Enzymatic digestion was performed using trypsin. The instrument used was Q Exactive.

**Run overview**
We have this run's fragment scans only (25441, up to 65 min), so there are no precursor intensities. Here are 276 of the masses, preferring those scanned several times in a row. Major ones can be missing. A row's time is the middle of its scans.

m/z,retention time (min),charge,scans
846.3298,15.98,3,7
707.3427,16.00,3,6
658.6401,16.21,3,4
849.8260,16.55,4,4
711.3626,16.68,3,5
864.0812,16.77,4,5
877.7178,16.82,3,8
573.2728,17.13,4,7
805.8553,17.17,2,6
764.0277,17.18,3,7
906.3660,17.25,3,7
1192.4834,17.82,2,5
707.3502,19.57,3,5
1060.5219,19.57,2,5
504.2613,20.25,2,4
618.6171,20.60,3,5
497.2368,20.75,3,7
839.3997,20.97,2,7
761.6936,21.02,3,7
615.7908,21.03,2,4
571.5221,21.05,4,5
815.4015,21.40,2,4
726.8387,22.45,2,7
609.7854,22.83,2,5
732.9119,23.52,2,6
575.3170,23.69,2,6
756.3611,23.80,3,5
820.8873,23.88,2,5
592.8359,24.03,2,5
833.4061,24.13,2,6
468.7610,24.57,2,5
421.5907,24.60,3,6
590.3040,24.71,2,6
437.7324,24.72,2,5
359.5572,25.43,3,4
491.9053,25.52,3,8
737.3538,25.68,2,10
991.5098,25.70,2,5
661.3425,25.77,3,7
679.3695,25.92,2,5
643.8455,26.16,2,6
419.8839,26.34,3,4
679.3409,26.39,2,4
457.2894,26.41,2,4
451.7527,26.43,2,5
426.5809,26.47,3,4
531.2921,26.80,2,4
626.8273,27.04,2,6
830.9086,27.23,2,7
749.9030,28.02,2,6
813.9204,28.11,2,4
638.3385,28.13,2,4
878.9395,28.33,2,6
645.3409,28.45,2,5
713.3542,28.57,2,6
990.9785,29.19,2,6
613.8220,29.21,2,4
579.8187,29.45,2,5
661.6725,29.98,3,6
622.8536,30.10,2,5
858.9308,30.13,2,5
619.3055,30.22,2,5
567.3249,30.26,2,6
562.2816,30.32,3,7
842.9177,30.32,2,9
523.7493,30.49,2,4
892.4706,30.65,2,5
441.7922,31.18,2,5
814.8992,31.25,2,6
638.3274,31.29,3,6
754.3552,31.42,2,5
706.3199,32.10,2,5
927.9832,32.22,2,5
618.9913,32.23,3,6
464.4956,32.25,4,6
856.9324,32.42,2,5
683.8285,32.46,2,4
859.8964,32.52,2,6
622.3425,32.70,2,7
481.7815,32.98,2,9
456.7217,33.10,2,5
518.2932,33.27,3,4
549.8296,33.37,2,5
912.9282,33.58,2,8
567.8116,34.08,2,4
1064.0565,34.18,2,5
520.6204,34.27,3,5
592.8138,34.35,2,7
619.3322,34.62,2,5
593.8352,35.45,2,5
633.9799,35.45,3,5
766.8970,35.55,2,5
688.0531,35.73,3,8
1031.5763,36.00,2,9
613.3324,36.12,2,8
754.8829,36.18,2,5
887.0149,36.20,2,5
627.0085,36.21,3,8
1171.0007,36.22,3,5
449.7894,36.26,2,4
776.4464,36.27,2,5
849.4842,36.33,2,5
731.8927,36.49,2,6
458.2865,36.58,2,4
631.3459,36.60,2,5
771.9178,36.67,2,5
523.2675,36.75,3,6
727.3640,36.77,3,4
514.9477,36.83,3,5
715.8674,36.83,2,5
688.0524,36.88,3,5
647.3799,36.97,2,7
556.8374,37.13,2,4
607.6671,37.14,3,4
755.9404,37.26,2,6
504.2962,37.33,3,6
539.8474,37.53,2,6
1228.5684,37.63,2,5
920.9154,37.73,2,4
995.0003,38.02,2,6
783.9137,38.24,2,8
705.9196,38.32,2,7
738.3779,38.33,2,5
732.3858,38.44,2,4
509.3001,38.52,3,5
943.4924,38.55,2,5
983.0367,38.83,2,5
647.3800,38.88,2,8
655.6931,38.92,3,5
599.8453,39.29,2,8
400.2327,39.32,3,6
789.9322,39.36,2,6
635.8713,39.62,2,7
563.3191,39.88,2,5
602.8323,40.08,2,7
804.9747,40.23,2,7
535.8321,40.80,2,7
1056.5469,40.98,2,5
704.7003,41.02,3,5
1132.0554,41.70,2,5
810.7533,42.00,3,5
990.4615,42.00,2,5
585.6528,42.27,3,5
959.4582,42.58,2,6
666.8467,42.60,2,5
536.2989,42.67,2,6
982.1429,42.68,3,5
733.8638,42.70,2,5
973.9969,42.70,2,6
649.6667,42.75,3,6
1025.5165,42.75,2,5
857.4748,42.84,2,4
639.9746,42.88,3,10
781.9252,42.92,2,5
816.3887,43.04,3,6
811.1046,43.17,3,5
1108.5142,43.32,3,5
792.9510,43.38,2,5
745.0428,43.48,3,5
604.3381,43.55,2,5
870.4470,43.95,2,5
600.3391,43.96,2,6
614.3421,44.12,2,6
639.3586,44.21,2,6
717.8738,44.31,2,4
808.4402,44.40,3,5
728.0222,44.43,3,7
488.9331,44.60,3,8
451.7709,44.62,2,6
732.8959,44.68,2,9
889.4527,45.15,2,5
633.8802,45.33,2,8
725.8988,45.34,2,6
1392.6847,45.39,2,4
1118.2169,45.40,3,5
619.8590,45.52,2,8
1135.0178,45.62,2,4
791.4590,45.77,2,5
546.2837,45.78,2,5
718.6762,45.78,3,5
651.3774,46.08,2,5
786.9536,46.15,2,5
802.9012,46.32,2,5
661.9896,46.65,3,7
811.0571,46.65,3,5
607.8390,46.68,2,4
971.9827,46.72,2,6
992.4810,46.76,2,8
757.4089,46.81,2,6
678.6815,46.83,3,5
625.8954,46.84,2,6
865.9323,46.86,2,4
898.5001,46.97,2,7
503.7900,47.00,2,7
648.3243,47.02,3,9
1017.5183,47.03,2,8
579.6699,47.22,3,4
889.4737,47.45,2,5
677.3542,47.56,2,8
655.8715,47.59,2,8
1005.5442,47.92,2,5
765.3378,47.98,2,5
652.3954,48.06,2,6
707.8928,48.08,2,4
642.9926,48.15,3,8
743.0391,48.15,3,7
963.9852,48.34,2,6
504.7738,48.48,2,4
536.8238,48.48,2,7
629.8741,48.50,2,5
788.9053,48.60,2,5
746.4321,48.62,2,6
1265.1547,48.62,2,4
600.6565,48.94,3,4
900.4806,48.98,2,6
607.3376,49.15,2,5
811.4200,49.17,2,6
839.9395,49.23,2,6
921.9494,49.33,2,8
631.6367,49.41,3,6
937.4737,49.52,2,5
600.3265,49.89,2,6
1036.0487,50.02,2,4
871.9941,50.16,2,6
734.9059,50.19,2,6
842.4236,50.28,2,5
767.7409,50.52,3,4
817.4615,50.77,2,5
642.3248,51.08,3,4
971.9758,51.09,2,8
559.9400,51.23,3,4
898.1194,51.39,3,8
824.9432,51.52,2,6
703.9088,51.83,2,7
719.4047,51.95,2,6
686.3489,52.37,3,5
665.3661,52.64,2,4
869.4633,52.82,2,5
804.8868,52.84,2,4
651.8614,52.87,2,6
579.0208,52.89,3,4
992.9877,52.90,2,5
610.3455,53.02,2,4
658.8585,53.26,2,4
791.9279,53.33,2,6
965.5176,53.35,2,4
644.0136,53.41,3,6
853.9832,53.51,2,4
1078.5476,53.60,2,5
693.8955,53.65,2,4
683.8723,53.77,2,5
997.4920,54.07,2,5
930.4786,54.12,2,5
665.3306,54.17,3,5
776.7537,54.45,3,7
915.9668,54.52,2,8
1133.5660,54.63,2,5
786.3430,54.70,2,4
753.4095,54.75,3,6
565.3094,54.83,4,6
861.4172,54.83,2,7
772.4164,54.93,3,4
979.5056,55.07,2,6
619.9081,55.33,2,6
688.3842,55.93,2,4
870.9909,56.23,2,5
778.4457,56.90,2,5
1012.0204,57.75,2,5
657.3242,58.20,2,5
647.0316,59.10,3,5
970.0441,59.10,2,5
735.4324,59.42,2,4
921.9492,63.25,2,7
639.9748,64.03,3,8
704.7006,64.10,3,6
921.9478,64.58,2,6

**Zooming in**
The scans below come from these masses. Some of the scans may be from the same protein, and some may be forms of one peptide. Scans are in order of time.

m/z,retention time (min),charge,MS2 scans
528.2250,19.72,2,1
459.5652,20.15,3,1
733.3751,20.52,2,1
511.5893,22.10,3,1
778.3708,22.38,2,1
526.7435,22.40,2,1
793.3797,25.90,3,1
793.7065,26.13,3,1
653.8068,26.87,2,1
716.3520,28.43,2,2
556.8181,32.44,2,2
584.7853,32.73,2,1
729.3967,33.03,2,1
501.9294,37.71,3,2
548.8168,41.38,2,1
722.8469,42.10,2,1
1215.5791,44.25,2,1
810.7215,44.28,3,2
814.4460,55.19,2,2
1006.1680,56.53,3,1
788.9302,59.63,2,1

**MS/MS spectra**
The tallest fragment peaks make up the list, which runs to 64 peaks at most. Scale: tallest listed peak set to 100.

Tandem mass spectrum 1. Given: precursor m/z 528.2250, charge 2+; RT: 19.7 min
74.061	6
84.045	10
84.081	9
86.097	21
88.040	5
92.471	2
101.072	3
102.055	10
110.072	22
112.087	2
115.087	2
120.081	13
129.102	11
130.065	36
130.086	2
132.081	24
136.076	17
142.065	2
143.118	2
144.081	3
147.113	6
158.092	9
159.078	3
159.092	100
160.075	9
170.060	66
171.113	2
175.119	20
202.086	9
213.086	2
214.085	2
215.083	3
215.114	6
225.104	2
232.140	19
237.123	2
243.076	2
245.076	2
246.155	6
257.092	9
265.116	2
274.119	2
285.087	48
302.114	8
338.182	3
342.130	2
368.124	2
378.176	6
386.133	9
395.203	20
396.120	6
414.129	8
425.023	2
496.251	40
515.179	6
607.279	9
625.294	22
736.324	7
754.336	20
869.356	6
Best hit: WDEETYGR
Match probability: 0.99
Lower-ranked matches: -
Fragment assignments: y1+ = 175.12 | y2+ = 232.14 | y3+ = 395.20 | y4+ = 496.25 | y5+ = 625.29 | y6+ = 754.34 | y7+ = 869.36 | b2+ = 302.11 | y1-NH3+ = 158.09 | y2-NH3+ = 215.11 | y3-NH3+ = 378.18 | y5-H2O+ = 607.28 | y6-H2O+ = 736.32 | a2+ = 274.12 | internal TY-CO = 237.12 | internal DE = 245.08 | internal TY = 265.12 | Imm-T = 74.06 | Imm-E-H2O = 84.05 | Imm-D = 88.04 | Imm-E = 102.06 | Imm-R-NH3 = 112.09 | Imm-Y = 136.08 | Imm-W = 159.09

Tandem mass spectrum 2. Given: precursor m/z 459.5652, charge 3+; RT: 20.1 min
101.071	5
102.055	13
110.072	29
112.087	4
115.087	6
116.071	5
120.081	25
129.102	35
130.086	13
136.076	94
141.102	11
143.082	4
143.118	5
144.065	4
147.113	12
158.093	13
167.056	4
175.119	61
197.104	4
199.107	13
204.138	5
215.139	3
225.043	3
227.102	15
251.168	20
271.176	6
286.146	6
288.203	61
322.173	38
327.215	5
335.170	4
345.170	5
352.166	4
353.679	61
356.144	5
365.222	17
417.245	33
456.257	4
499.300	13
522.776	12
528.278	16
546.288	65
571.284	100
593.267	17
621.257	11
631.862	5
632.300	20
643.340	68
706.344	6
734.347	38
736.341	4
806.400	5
Best hit: IGREDYPEEIR
Match probability: 0.99
Lower-ranked matches: -
Fragment assignments: y1+ = 175.12 | y2+ = 288.20 | y3+ = 417.25 | y4+ = 546.29 | y5+ = 643.34 | y5++ = 322.17 | y6+ = 806.40 | y10++ = 632.30 | b3+ = 327.22 | b4+ = 456.26 | b5+ = 571.28 | b5++ = 286.15 | b6+ = 734.35 | y1-NH3+ = 158.09 | y2-NH3+ = 271.18 | y4-H2O+ = 528.28 | a2+ = 143.12 | internal PE-CO = 199.11 | internal PE = 227.10 | internal PEE = 356.14 | Imm-E = 102.06 | Imm-R-NH3 = 112.09 | Imm-Y = 136.08

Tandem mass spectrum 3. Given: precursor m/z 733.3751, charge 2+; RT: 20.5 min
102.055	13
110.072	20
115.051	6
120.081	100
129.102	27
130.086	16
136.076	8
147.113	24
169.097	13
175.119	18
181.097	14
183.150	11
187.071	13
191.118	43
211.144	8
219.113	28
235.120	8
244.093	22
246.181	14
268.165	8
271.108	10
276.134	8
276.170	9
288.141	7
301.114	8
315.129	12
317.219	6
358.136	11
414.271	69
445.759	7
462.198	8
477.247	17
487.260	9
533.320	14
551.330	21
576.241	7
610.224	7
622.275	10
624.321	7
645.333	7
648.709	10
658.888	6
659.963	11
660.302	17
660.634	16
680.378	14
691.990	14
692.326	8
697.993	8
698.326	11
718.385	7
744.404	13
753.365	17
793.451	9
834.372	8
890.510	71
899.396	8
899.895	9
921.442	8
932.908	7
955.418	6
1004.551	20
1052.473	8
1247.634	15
Best hit: FAGGENPIEHPAVK
Match probability: 0.99
Lower-ranked matches: -
Fragment assignments: y1+ = 147.11 | y2+ = 246.18 | y3+ = 317.22 | y4+ = 414.27 | y5+ = 551.33 | y6+ = 680.38 | y7+ = 793.45 | y8+ = 890.51 | y8++ = 445.76 | y9+ = 1004.55 | y12+ = 1247.63 | y12++ = 624.32 | b2+ = 219.11 | b3+ = 276.13 | b5+ = 462.20 | b6+ = 576.24 | b10+ = 1052.47 | y1-H2O+ = 129.10 | y1-NH3+ = 130.09 | a2+ = 191.12 | internal GG = 115.05 | internal PA = 169.10 | internal PI-CO = 183.15 | internal GE = 187.07 | internal PI = 211.14 | internal HP = 235.12 | internal EN = 244.09 | internal PAV = 268.17 | internal GEN = 301.11 | internal AGGE = 315.13 | internal GGEN = 358.14 | internal PIEH = 477.25 | internal PIEHPA = 645.33 | Imm-E = 102.06 | Imm-H = 110.07 | Imm-F = 120.08

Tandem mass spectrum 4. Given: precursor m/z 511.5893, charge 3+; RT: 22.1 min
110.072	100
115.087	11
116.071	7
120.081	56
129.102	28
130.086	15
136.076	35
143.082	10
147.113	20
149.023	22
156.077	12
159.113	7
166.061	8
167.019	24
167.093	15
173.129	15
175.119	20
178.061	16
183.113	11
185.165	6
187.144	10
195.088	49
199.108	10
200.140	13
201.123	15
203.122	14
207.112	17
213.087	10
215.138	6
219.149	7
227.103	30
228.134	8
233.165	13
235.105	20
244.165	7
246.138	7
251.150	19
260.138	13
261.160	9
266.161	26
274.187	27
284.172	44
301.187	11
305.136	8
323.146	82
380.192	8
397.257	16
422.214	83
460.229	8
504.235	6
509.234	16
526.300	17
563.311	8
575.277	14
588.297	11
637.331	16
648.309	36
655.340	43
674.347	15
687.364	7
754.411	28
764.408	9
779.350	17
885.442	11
Best hit: GHQVPEMVEELHK
Match probability: 0.99
Lower-ranked matches: -
Fragment assignments: y1+ = 147.11 | y2+ = 284.17 | y3+ = 397.26 | y4+ = 526.30 | y5+ = 655.34 | y6+ = 754.41 | y7+ = 885.44 | b2+ = 195.09 | b3+ = 323.15 | b4+ = 422.21 | b5++ = 260.14 | b6+ = 648.31 | b7+ = 779.35 | b9++ = 504.24 | y1-H2O+ = 129.10 | y1-NH3+ = 130.09 | y2-H2O+ = 266.16 | y5-H2O+ = 637.33 | b3-H2O+ = 305.14 | a2+ = 167.09 | internal PE-CO = 199.11 | internal QV-CO = 200.14 | internal PE = 227.10 | internal QV = 228.13 | internal LH = 251.15 | internal ELH = 380.19 | internal EELH = 509.23 | Imm-H = 110.07

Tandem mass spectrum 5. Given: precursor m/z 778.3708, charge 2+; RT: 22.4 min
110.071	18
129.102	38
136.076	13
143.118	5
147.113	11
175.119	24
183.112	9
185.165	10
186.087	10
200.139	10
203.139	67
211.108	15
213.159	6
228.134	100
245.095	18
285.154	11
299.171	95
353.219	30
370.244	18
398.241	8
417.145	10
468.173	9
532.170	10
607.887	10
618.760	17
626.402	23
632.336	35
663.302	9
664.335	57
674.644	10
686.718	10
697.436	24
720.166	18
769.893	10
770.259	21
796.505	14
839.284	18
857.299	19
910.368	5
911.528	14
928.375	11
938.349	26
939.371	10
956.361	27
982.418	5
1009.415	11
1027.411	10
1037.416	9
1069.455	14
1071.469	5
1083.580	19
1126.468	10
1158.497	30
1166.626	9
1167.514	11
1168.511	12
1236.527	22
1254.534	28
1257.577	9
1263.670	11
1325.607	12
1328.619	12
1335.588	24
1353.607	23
Best hit: LNAVSSGNHGDDSVLA
Match probability: 0.90
Lower-ranked matches: -
Fragment assignments: y2+ = 203.14 | y11+ = 1071.47 | y12+ = 1158.50 | y13+ = 1257.58 | y14+ = 1328.62 | b2+ = 228.13 | b3+ = 299.17 | b4+ = 398.24 | b12+ = 1167.51 | b13+ = 1254.53 | b14+ = 1353.61 | b2-NH3+ = 211.11 | b13-H2O+ = 1236.53 | b13-H2O++ = 618.76 | b14-H2O+ = 1335.59 | a2+ = 200.14 | a4+ = 370.24 | a14+ = 1325.61 | internal VL-CO = 185.17 | internal NA = 186.09 | internal VL = 213.16 | internal NAV = 285.15 | Imm-H = 110.07 | b12+ 13C = 1168.51

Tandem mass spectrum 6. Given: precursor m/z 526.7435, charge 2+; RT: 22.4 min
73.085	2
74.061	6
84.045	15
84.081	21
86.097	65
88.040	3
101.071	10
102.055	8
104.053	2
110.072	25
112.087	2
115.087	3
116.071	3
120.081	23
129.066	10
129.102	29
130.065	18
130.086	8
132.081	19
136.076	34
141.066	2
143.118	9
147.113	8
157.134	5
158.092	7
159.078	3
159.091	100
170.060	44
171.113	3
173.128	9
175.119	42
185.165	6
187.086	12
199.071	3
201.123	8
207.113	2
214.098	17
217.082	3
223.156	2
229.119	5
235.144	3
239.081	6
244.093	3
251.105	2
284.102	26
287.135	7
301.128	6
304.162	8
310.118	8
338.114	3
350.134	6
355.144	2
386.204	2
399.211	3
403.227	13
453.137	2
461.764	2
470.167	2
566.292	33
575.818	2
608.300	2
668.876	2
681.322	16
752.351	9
Best hit: WNADYVER
Match probability: 0.99
Lower-ranked matches: -
Fragment assignments: y1+ = 175.12 | y2+ = 304.16 | y3+ = 403.23 | y4+ = 566.29 | y5+ = 681.32 | y6+ = 752.35 | b2+ = 301.13 | y1-NH3+ = 158.09 | y2-NH3+ = 287.14 | y3-NH3+ = 386.20 | b2-NH3+ = 284.10 | b3-NH3+ = 355.14 | b4-NH3+ = 470.17 | internal VE-CO = 201.12 | internal VE = 229.12 | internal ADY = 350.13 | Imm-E-H2O = 84.05 | Imm-D = 88.04 | Imm-E = 102.06 | Imm-R-NH3 = 112.09 | Imm-Y = 136.08 | Imm-W = 159.09

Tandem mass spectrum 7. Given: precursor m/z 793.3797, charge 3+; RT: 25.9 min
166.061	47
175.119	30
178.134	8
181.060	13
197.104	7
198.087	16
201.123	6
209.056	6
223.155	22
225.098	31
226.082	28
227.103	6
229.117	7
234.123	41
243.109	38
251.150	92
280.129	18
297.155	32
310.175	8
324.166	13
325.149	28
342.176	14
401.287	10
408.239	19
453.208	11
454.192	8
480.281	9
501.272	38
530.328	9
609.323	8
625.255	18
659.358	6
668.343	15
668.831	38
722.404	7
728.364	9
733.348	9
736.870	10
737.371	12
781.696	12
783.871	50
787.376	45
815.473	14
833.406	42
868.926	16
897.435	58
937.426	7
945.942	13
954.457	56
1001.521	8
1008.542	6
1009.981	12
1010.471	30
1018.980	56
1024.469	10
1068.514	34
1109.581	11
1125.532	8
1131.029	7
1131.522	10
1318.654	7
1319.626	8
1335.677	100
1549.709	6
Best hit: QNVENGAVTEGYDADREEIIR
Match probability: 0.99
Lower-ranked matches: -
Fragment assignments: y1+ = 175.12 | y3+ = 401.29 | y4+ = 530.33 | y6+ = 815.47 | y6++ = 408.24 | y8++ = 501.27 | y11++ = 668.83 | y12++ = 733.35 | y13++ = 783.87 | y14++ = 833.41 | y15++ = 868.93 | y16++ = 897.44 | y17++ = 954.46 | y18++ = 1018.98 | y19++ = 1068.51 | y20++ = 1125.53 | b2+ = 243.11 | b3+ = 342.18 | y11-NH3+ = 1319.63 | y13-NH3+ = 1549.71 | y17-NH3++ = 945.94 | y18-H2O++ = 1009.98 | y18-NH3++ = 1010.47 | b2-H2O+ = 225.10 | b2-NH3+ = 226.08 | b3-H2O+ = 324.17 | b3-NH3+ = 325.15 | b4-H2O+ = 453.21 | b4-NH3+ = 454.19 | b6-NH3+ = 625.26 | b10-H2O+ = 1024.47 | precursor-H2O+++ = 787.38 | internal VT = 201.12 | internal VE = 229.12

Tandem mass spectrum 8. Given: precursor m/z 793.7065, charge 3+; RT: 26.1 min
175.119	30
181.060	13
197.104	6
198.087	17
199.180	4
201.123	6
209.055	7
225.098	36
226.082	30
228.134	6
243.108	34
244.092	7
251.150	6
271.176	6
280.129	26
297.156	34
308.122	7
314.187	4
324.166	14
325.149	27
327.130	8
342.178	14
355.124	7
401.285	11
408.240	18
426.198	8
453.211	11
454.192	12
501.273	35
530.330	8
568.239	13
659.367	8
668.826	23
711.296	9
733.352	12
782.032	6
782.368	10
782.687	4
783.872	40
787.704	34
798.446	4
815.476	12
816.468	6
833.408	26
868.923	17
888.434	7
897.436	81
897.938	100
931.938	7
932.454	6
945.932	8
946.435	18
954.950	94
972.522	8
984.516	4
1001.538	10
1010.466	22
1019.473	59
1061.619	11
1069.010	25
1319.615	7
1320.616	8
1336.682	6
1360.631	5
Against scan 7, this peptide measures about 0.98 Da heavier. Recurring here: that scan's y6++, y8++, y11++, y12++, y13++, y14++, y15++ and y16++. Shifted by that mass, divided by the ion's charge: scan 7's y17++ to 954.95, y18++ to 1019.47, y19++ to 1069.01.
Best hit: QNVEN[Deamidated]GAVTEGYDADREEIIR
Match probability: 0.99
Lower-ranked matches: -
Fragment assignments: y1+ = 175.12 | y3+ = 401.29 | y4+ = 530.33 | y5+ = 659.37 | y6+ = 815.48 | y6++ = 408.24 | y8+ = 1001.54 | y8++ = 501.27 | y11++ = 668.83 | y12++ = 733.35 | y13++ = 783.87 | y14++ = 833.41 | y15++ = 868.92 | y16++ = 897.44 | y17++ = 954.95 | y18++ = 1019.47 | y19++ = 1069.01 | b2+ = 243.11 | b3+ = 342.18 | y2-NH3+ = 271.18 | y6-NH3+ = 798.45 | y8-NH3+ = 984.52 | y11-NH3+ = 1319.62 | y16-H2O++ = 888.43 | y17-NH3++ = 946.44 | y18-H2O++ = 1010.47 | b2-H2O+ = 225.10 | b2-NH3+ = 226.08 | b3-H2O+ = 324.17 | b3-NH3+ = 325.15 | b4-H2O+ = 453.21 | b4-NH3+ = 454.19 | b5-H2O+ = 568.24 | precursor-H2O+++ = 787.70 | internal VT = 201.12 | internal GAV = 228.13 | internal N[Deamidated]GA = 244.09 | y16++ 13C = 897.94 | y11-NH3+ 13C = 1320.62

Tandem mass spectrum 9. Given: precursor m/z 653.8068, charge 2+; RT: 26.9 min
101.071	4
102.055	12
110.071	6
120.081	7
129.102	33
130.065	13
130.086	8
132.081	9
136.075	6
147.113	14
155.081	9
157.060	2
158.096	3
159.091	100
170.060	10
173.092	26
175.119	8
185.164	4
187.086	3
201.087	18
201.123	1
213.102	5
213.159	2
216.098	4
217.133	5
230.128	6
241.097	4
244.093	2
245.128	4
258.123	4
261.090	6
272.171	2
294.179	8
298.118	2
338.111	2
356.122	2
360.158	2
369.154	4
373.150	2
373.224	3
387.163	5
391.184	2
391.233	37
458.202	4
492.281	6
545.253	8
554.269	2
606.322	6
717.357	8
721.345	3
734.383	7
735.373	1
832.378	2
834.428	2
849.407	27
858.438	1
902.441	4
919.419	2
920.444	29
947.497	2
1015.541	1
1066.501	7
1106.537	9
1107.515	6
Best hit: AEWADQNTPFK
Match probability: 0.99
Lower-ranked matches: -
Fragment assignments: y1+ = 147.11 | y2+ = 294.18 | y3+ = 391.23 | y4+ = 492.28 | y5+ = 606.32 | y6+ = 734.38 | y7+ = 849.41 | y8+ = 920.44 | b2+ = 201.09 | b3+ = 387.16 | b4+ = 458.20 | y1-H2O+ = 129.10 | y1-NH3+ = 130.09 | y3-H2O+ = 373.22 | y6-NH3+ = 717.36 | y7-NH3+ = 832.38 | y8-H2O+ = 902.44 | y9-NH3++ = 545.25 | b3-H2O+ = 369.15 | a2+ = 173.09 | internal NT = 216.10 | internal PF-CO = 217.13 | internal WA-CO = 230.13 | internal DQ = 244.09 | internal PF = 245.13 | internal WA = 258.12 | internal WAD = 373.15 | Imm-Q = 101.07 | Imm-E = 102.06 | Imm-F = 120.08 | Imm-W = 159.09

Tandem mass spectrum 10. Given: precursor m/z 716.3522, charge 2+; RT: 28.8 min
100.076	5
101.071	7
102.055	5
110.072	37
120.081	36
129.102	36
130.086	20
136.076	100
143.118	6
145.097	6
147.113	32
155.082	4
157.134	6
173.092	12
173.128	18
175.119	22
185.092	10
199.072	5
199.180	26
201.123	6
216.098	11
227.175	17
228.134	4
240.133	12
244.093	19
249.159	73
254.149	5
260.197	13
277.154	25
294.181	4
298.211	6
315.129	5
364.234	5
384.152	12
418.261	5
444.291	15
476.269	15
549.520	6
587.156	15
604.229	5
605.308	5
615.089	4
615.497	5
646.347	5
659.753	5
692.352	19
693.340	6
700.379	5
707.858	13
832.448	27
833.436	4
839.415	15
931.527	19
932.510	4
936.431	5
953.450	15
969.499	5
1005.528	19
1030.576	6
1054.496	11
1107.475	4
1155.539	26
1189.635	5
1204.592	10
Best hit: LYTTNFSESELK
Match probability: 0.99
Lower-ranked matches: -
Fragment assignments: y1+ = 147.11 | y2+ = 260.20 | y4+ = 476.27 | y5+ = 605.31 | y6+ = 692.35 | y7+ = 839.42 | y8+ = 953.45 | y9+ = 1054.50 | y10+ = 1155.54 | b2+ = 277.15 | y1-H2O+ = 129.10 | y1-NH3+ = 130.09 | y8-NH3+ = 936.43 | a2+ = 249.16 | internal TN = 216.10 | Imm-E = 102.06 | Imm-F = 120.08 | Imm-Y = 136.08

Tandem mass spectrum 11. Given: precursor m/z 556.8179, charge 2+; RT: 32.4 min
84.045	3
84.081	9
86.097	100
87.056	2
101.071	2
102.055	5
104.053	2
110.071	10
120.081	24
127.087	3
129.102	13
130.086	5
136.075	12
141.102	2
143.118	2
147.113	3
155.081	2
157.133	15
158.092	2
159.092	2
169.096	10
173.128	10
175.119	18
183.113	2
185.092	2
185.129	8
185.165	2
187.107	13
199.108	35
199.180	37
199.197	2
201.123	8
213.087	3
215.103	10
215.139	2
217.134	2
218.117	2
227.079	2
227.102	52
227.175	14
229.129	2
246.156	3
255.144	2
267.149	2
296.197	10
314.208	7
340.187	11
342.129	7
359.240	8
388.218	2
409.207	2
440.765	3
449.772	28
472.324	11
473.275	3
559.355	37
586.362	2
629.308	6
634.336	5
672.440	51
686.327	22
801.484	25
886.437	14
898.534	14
Best hit: VDPELSIIAR
Match probability: 0.99
Lower-ranked matches: -
Fragment assignments: y1+ = 175.12 | y2+ = 246.16 | y3+ = 359.24 | y4+ = 472.32 | y5+ = 559.36 | y6+ = 672.44 | y7+ = 801.48 | y8+ = 898.53 | y8++ = 449.77 | b2+ = 215.10 | y1-NH3+ = 158.09 | y2-NH3+ = 229.13 | y8-H2O++ = 440.77 | a2+ = 187.11 | internal IA-CO = 157.13 | internal LS-CO = 173.13 | internal LS-H2O = 183.11 | internal DP-CO = 185.09 | internal IA = 185.13 | internal PE-CO = 199.11 | internal II-CO = 199.18 | internal LS = 201.12 | internal DP = 213.09 | internal PE = 227.10 | internal II = 227.18 | internal LSI-H2O = 296.20 | internal LSI = 314.21 | internal PEL = 340.19 | internal DPE = 342.13 | Imm-E-H2O = 84.05 | Imm-L/I = 86.10 | Imm-E = 102.06

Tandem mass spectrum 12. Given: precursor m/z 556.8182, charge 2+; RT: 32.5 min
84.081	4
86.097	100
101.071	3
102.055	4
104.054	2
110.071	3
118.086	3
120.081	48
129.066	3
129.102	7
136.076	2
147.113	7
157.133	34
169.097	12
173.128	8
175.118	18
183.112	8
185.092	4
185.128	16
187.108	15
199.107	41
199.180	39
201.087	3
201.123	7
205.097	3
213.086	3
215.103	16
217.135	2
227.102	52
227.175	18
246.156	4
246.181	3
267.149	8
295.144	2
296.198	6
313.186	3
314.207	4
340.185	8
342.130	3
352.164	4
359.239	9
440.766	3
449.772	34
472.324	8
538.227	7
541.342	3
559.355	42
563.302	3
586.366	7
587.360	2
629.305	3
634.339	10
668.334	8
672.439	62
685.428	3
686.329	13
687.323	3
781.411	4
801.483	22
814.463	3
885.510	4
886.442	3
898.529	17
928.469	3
The same precursor as scan 11 and at about the same time. The peaks in common include scan 11's y2+, y3+, y4+, y5+, y6+, y7+, y8+ and y8++.
Best hit: VDPELSIIAR
Match probability: 0.99
Lower-ranked matches: -
Fragment assignments: y1+ = 175.12 | y2+ = 246.16 | y3+ = 359.24 | y4+ = 472.32 | y5+ = 559.36 | y6+ = 672.44 | y7+ = 801.48 | y8+ = 898.53 | y8++ = 449.77 | b2+ = 215.10 | y5-H2O+ = 541.34 | y8-H2O++ = 440.77 | a2+ = 187.11 | internal IA-CO = 157.13 | internal LS-CO = 173.13 | internal LS-H2O = 183.11 | internal DP-CO = 185.09 | internal IA = 185.13 | internal PE-CO = 199.11 | internal II-CO = 199.18 | internal LS = 201.12 | internal DP = 213.09 | internal PE = 227.10 | internal II = 227.18 | internal LSI-H2O = 296.20 | internal LSI = 314.21 | internal PEL = 340.19 | internal DPE = 342.13 | Imm-L/I = 86.10 | Imm-E = 102.06

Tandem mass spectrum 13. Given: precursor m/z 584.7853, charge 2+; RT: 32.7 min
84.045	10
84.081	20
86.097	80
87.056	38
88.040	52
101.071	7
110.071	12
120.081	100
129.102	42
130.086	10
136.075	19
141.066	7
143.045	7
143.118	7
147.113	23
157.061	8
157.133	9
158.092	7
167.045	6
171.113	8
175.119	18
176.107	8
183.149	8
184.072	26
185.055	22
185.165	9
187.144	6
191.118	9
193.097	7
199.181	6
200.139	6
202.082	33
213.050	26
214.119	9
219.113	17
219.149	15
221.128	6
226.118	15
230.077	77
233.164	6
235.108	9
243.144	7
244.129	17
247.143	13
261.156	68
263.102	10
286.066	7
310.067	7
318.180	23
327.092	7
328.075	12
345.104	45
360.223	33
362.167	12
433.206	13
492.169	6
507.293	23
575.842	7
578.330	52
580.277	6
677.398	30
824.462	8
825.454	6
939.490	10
Best hit: NDDFVAFVNK
Match probability: 0.99
Lower-ranked matches: -
Fragment assignments: y1+ = 147.11 | y2+ = 261.16 | y3+ = 360.22 | y4+ = 507.29 | y5+ = 578.33 | y6+ = 677.40 | y7+ = 824.46 | y8+ = 939.49 | b2+ = 230.08 | b3+ = 345.10 | b4+ = 492.17 | y1-H2O+ = 129.10 | y1-NH3+ = 130.09 | y2-H2O+ = 243.14 | y2-NH3+ = 244.13 | b2-NH3+ = 213.05 | b3-H2O+ = 327.09 | b3-NH3+ = 328.08 | a1+ = 87.06 | a2+ = 202.08 | internal VA-CO = 143.12 | internal VA = 171.11 | internal AF-CO = 191.12 | internal VN = 214.12 | internal AF = 219.11 | internal FV-CO = 219.15 | internal DF-CO = 235.11 | internal FV = 247.14 | internal DF = 263.10 | internal FVA = 318.18 | internal DFVA = 433.21 | Imm-K-NH3 = 84.08 | Imm-D = 88.04 | Imm-F = 120.08

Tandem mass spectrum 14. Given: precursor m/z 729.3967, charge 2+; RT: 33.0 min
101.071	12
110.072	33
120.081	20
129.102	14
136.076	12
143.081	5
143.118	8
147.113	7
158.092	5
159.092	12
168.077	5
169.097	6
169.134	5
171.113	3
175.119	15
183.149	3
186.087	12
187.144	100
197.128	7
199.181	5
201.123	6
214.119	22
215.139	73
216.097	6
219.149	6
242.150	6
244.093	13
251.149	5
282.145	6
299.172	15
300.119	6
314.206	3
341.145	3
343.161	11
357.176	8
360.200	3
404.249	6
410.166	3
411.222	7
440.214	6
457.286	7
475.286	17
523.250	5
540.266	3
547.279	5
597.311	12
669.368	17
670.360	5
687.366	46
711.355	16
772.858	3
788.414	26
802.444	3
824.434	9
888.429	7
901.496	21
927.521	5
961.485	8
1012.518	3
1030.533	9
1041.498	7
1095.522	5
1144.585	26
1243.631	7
Best hit: TLVNELTPDAGSIK
Match probability: 0.99
Lower-ranked matches: -
Fragment assignments: y1+ = 147.11 | y4+ = 404.25 | y5+ = 475.29 | y7+ = 687.37 | y8+ = 788.41 | y9+ = 901.50 | y10+ = 1030.53 | y11+ = 1144.59 | b2+ = 215.14 | b3+ = 314.21 | y1-H2O+ = 129.10 | y10-H2O+ = 1012.52 | y13-NH3++ = 670.36 | b2-H2O+ = 197.13 | b4-NH3+ = 411.22 | b5-NH3+ = 540.27 | a2+ = 187.14 | internal SI = 201.12 | internal VN = 214.12 | internal AGS = 216.10 | internal NE = 244.09 | internal PDAG = 341.15 | internal VNE = 343.16 | internal NEL = 357.18

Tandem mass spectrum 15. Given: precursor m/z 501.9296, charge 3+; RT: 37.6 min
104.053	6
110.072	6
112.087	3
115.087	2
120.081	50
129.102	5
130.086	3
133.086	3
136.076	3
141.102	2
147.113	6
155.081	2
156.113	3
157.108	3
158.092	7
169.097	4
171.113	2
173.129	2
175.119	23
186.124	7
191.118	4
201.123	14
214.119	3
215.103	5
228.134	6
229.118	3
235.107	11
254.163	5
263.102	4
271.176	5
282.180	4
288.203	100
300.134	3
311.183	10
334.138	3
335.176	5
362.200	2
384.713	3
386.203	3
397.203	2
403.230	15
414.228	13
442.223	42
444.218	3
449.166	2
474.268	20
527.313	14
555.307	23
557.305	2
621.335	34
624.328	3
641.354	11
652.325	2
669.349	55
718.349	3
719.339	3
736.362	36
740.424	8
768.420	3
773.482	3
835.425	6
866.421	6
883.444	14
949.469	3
Best hit: unidentified

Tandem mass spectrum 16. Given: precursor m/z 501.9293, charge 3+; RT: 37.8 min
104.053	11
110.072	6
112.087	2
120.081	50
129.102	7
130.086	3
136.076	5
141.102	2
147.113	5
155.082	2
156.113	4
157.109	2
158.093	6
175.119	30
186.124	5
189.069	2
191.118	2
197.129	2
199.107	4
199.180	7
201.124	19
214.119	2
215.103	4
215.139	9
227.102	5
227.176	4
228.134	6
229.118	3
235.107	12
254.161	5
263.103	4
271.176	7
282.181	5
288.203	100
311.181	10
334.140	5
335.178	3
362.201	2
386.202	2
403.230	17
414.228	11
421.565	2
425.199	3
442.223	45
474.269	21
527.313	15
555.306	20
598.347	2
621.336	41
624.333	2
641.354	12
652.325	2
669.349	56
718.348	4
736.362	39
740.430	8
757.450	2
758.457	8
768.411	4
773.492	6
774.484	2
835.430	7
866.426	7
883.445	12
Best hit: unknown

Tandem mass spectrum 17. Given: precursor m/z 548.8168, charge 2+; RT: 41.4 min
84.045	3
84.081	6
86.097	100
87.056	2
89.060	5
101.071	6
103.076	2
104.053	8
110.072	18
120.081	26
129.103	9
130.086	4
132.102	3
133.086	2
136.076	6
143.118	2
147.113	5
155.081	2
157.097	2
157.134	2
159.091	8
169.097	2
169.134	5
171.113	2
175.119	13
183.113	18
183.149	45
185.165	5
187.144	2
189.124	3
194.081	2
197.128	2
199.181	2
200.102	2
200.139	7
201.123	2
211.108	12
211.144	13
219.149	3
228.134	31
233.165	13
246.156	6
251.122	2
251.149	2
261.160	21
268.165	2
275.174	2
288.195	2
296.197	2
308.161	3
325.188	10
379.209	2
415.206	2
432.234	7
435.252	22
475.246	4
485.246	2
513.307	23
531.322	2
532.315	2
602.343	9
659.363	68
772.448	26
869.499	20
Best hit: LNPLGGIWAR
Match probability: 0.99
Lower-ranked matches: -
Fragment assignments: y1+ = 175.12 | y2+ = 246.16 | y3+ = 432.23 | y5+ = 602.34 | y6+ = 659.36 | y7+ = 772.45 | y8+ = 869.50 | y8++ = 435.25 | b2+ = 228.13 | b3+ = 325.19 | y3-NH3+ = 415.21 | b2-NH3+ = 211.11 | b3-NH3+ = 308.16 | a2+ = 200.14 | internal LG-CO = 143.12 | internal LG = 171.11 | internal PL-CO = 183.15 | internal PL = 211.14 | internal PLG = 268.17 | Imm-L/I = 86.10 | Imm-N = 87.06 | Imm-W = 159.09

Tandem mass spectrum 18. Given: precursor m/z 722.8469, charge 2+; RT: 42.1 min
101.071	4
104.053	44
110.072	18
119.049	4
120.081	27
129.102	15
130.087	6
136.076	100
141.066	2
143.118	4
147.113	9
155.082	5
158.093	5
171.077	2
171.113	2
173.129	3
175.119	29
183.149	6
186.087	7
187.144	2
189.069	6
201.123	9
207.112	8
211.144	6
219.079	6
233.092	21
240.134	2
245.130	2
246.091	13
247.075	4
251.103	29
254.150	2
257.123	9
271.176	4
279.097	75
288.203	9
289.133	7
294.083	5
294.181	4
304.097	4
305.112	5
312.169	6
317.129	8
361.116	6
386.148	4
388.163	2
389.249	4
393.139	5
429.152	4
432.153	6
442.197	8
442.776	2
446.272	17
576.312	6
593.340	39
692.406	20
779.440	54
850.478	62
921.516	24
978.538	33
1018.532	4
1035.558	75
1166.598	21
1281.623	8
Best hit: YDMGGAASVFGTLR
Match probability: 0.99
Lower-ranked matches: -
Fragment assignments: y1+ = 175.12 | y2+ = 288.20 | y3+ = 389.25 | y4+ = 446.27 | y5+ = 593.34 | y6+ = 692.41 | y7+ = 779.44 | y8+ = 850.48 | y9+ = 921.52 | y10+ = 978.54 | y11+ = 1035.56 | y12+ = 1166.60 | y13+ = 1281.62 | b2+ = 279.10 | y1-NH3+ = 158.09 | y2-NH3+ = 271.18 | y5-NH3+ = 576.31 | y11-NH3+ = 1018.53 | a2+ = 251.10 | internal GGA = 186.09 | internal MG = 189.07 | internal DM-CO = 219.08 | internal MGG = 246.09 | internal DM = 247.08 | internal GGAA = 257.12 | internal DMG = 304.10 | internal MGGA = 317.13 | internal DMGG = 361.12 | Imm-M = 104.05 | Imm-F = 120.08 | Imm-Y = 136.08

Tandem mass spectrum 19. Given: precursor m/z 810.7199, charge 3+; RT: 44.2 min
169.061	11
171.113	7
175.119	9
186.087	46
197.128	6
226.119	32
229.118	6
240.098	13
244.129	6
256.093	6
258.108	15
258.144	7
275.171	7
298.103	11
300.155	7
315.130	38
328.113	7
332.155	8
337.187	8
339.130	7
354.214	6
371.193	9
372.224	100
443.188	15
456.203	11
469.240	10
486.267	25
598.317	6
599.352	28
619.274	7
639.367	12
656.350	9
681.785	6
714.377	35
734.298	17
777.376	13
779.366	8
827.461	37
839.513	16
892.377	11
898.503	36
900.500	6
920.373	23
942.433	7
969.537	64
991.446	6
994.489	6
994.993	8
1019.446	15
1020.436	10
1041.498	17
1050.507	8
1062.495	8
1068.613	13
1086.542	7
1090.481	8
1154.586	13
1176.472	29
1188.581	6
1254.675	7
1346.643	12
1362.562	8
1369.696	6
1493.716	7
Best hit: NAEQPDDKYDWVAALDLNPQK
Match probability: 0.99
Lower-ranked matches: -
Fragment assignments: y2+ = 275.17 | y3+ = 372.22 | y4+ = 486.27 | y5+ = 599.35 | y6+ = 714.38 | y7+ = 827.46 | y8+ = 898.50 | y9+ = 969.54 | y10+ = 1068.61 | y11+ = 1254.68 | y12+ = 1369.70 | y17++ = 994.49 | b2+ = 186.09 | b3+ = 315.13 | b4+ = 443.19 | b10+ = 1176.47 | b11+ = 1362.56 | b11++ = 681.79 | y2-NH3+ = 258.14 | y3-H2O+ = 354.21 | y4-NH3+ = 469.24 | b2-NH3+ = 169.06 | b3-NH3+ = 298.10 | internal VA = 171.11 | internal QP = 226.12 | internal LD = 229.12 | internal EQ-H2O = 240.10 | internal DK = 244.13 | internal EQ = 258.11 | internal ALD = 300.16 | internal PDD = 328.11 | internal AALD = 371.19 | internal PDDKY = 619.27 | internal PDDKYD = 734.30 | y17++ 13C = 994.99
Probably co-isolated: GDDGLAHLYVLPPQSTLTIHVGK, 3+, precursor 811.11. Ions: b8+ = 779.37 | b9+ = 942.43 | b10+ = 1041.50 | b11+ = 1154.59

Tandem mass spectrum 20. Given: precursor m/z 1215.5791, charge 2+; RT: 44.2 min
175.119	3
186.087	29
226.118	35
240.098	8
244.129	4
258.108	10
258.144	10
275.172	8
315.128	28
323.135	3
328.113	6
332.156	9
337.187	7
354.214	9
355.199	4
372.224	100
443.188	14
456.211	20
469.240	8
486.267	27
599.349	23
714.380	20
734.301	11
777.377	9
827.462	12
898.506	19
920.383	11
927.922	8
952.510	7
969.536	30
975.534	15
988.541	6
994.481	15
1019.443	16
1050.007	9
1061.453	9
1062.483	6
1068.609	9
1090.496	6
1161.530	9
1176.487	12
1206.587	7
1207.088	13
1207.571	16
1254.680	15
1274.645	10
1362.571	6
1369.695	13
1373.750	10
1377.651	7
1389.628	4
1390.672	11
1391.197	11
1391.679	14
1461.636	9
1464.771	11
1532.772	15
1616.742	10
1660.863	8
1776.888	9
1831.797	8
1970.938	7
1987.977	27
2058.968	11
The same neutral mass as scan 19, in a different charge state and at about the same time. The peaks in common include scan 19's y6+, y7+, y8+, y9+, y10+, y11+, y12+ and y17++.
Best hit: NAEQPDDKYDWVAALDLNPQK
Match probability: 0.99
Lower-ranked matches: -
Fragment assignments: y2+ = 275.17 | y3+ = 372.22 | y4+ = 486.27 | y5+ = 599.35 | y6+ = 714.38 | y7+ = 827.46 | y8+ = 898.51 | y9+ = 969.54 | y10+ = 1068.61 | y11+ = 1254.68 | y12+ = 1369.70 | y13+ = 1532.77 | y14+ = 1660.86 | y17+ = 1987.98 | y17++ = 994.48 | b2+ = 186.09 | b3+ = 315.13 | b4+ = 443.19 | b9+ = 1061.45 | b10+ = 1176.49 | b11+ = 1362.57 | b12+ = 1461.64 | b16+ = 1831.80 | b18+ = 2058.97 | y2-NH3+ = 258.14 | y3-H2O+ = 354.21 | y3-NH3+ = 355.20 | y4-NH3+ = 469.24 | y9-NH3+ = 952.51 | y17-NH3+ = 1970.94 | y18-NH3++ = 1050.01 | precursor-H2O++ = 1206.59 | precursor-NH3++ = 1207.09 | internal QP = 226.12 | internal EQ-H2O = 240.10 | internal DK = 244.13 | internal EQ = 258.11 | internal PDD = 328.11 | internal PDDK = 456.21 | internal PDDKYD = 734.30

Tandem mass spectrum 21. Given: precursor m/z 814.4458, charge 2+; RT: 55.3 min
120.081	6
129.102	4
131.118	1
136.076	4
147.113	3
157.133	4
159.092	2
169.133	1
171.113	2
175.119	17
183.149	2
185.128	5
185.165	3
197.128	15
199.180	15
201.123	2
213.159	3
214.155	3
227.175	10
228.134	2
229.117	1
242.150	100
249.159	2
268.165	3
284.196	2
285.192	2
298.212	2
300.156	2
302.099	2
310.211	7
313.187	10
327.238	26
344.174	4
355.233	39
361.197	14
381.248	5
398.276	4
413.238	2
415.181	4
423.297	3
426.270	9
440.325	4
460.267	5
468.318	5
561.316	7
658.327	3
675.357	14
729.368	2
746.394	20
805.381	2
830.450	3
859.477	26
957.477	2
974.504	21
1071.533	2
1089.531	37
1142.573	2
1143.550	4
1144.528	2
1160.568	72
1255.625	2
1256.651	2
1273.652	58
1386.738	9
Best hit: GALIIADDLANTVWR
Match probability: 0.99
Lower-ranked matches: -
Fragment assignments: y1+ = 175.12 | y2+ = 361.20 | y3+ = 460.27 | y4+ = 561.32 | y5+ = 675.36 | y6+ = 746.39 | y7+ = 859.48 | y8+ = 974.50 | y9+ = 1089.53 | y10+ = 1160.57 | y11+ = 1273.65 | y12+ = 1386.74 | b3+ = 242.15 | b4+ = 355.23 | b5+ = 468.32 | y2-NH3+ = 344.17 | y5-NH3+ = 658.33 | y6-NH3+ = 729.37 | y8-NH3+ = 957.48 | y10-NH3+ = 1143.55 | a3+ = 214.16 | a4+ = 327.24 | a5+ = 440.33 | internal AL-CO = 157.13 | internal AL = 185.13 | internal LI-CO = 199.18 | internal TV = 201.12 | internal LI = 227.18 | internal DL = 229.12 | internal ALI = 298.21 | internal IAD = 300.16 | internal ADD = 302.10 | internal IIAD = 413.24 | internal IADD = 415.18 | Imm-W = 159.09

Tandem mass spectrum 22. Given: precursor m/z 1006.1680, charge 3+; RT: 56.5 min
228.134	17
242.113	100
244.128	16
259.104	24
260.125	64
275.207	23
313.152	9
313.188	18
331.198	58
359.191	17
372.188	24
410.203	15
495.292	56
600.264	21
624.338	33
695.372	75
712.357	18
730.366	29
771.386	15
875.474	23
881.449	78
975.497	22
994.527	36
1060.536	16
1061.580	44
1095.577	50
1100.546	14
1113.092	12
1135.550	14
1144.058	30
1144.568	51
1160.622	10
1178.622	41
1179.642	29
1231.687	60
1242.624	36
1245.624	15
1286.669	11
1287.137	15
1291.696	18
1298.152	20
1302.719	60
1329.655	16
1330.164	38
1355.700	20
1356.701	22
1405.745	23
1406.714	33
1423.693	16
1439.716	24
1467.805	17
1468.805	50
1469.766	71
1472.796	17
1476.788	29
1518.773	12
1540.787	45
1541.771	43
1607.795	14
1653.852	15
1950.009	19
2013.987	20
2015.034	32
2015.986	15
Best hit: TTGVSGNLSSVGSDTLANLM[Oxidation]TLWAEGYKK
Match probability: 0.99
Lower-ranked matches: -
Fragment assignments: y2+ = 275.21 | y4+ = 495.29 | y5+ = 624.34 | y6+ = 695.37 | y7+ = 881.45 | y8+ = 994.53 | y9+ = 1095.58 | y10+ = 1242.62 | y11+ = 1355.70 | y12+ = 1469.77 | y13+ = 1540.79 | y14+ = 1653.85 | y18+ = 2013.99 | y20++ = 1100.55 | y21++ = 1144.06 | y25++ = 1329.66 | b3+ = 260.13 | b4+ = 359.19 | b8+ = 730.37 | b12+ = 1060.54 | y10-CH4SO+ = 1178.62 | y11-CH4SO+ = 1291.70 | y12-CH4SO+ = 1405.75 | y13-CH4SO+ = 1476.79 | y21-NH3++ = 1135.55 | b3-H2O+ = 242.11 | b7-NH3+ = 600.26 | b8-H2O+ = 712.36 | a4+ = 331.20 | internal NL = 228.13 | internal GVS = 244.13 | internal SGN = 259.10 | internal SGNL = 372.19 | y21++ 13C = 1144.57 | y25++ 13C = 1330.16 | y11+ 13C = 1356.70

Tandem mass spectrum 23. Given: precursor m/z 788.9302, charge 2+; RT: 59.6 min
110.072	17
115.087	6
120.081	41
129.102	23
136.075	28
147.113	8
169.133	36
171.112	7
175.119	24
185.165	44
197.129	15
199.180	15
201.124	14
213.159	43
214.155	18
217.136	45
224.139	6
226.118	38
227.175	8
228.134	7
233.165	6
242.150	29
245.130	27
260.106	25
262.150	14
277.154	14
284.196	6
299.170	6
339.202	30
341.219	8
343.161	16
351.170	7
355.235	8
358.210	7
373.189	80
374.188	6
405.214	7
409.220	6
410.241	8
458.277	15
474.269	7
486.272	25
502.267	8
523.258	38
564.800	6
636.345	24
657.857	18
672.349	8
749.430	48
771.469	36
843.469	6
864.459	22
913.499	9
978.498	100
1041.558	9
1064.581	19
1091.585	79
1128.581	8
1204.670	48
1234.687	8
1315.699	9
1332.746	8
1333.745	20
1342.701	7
Best hit: LMQLINDLLNFSR
Match probability: 0.99
Lower-ranked matches: -
Fragment assignments: y1+ = 175.12 | y2+ = 262.15 | y3+ = 409.22 | y4+ = 523.26 | y5+ = 636.35 | y6+ = 749.43 | y7+ = 864.46 | y8+ = 978.50 | y9+ = 1091.59 | y10+ = 1204.67 | y11+ = 1332.75 | b2+ = 245.13 | b3+ = 373.19 | b4+ = 486.27 | b11+ = 1315.70 | y11-H2O++ = 657.86 | a2+ = 217.14 | a4+ = 458.28 | internal LI-CO = 199.18 | internal QL-CO = 214.16 | internal LI = 227.18 | internal IN = 228.13 | internal QL = 242.15 | internal MQ = 260.11 | internal LIN = 341.22 | internal IND = 343.16 | internal QLI = 355.24 | Imm-F = 120.08
Probably co-isolated: IVAPQLYIAVGISGAIQHLAGM[Oxidation]K, 3+, precursor 789.45. Ions: y1+ = 147.11 | b2+ = 213.16 | b3+ = 284.20 | y3+ = 351.17 | y6+ = 672.35 | y11+ = 1128.58

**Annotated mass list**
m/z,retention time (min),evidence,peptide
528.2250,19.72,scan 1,WDEETYGR
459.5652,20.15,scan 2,IGREDYPEEIR
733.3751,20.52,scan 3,FAGGENPIEHPAVK
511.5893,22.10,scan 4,GHQVPEMVEELHK
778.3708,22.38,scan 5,LNAVSSGNHGDDSVLA
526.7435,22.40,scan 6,WNADYVER
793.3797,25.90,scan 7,QNVENGAVTEGYDADREEIIR
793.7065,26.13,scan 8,QNVEN[Deamidated]GAVTEGYDADREEIIR
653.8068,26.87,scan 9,AEWADQNTPFK
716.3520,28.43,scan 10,LYTTNFSESELK
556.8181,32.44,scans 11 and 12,VDPELSIIAR
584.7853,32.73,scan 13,NDDFVAFVNK
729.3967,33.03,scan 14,TLVNELTPDAGSIK
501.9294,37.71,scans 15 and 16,unknown
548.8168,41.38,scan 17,LNPLGGIWAR
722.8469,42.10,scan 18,YDMGGAASVFGTLR
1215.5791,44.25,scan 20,NAEQPDDKYDWVAALDLNPQK
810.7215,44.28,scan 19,NAEQPDDKYDWVAALDLNPQK
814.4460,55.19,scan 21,GALIIADDLANTVWR
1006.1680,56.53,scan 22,TTGVSGNLSSVGSDTLANLM[Oxidation]TLWAEGYKK
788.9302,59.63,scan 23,LMQLINDLLNFSR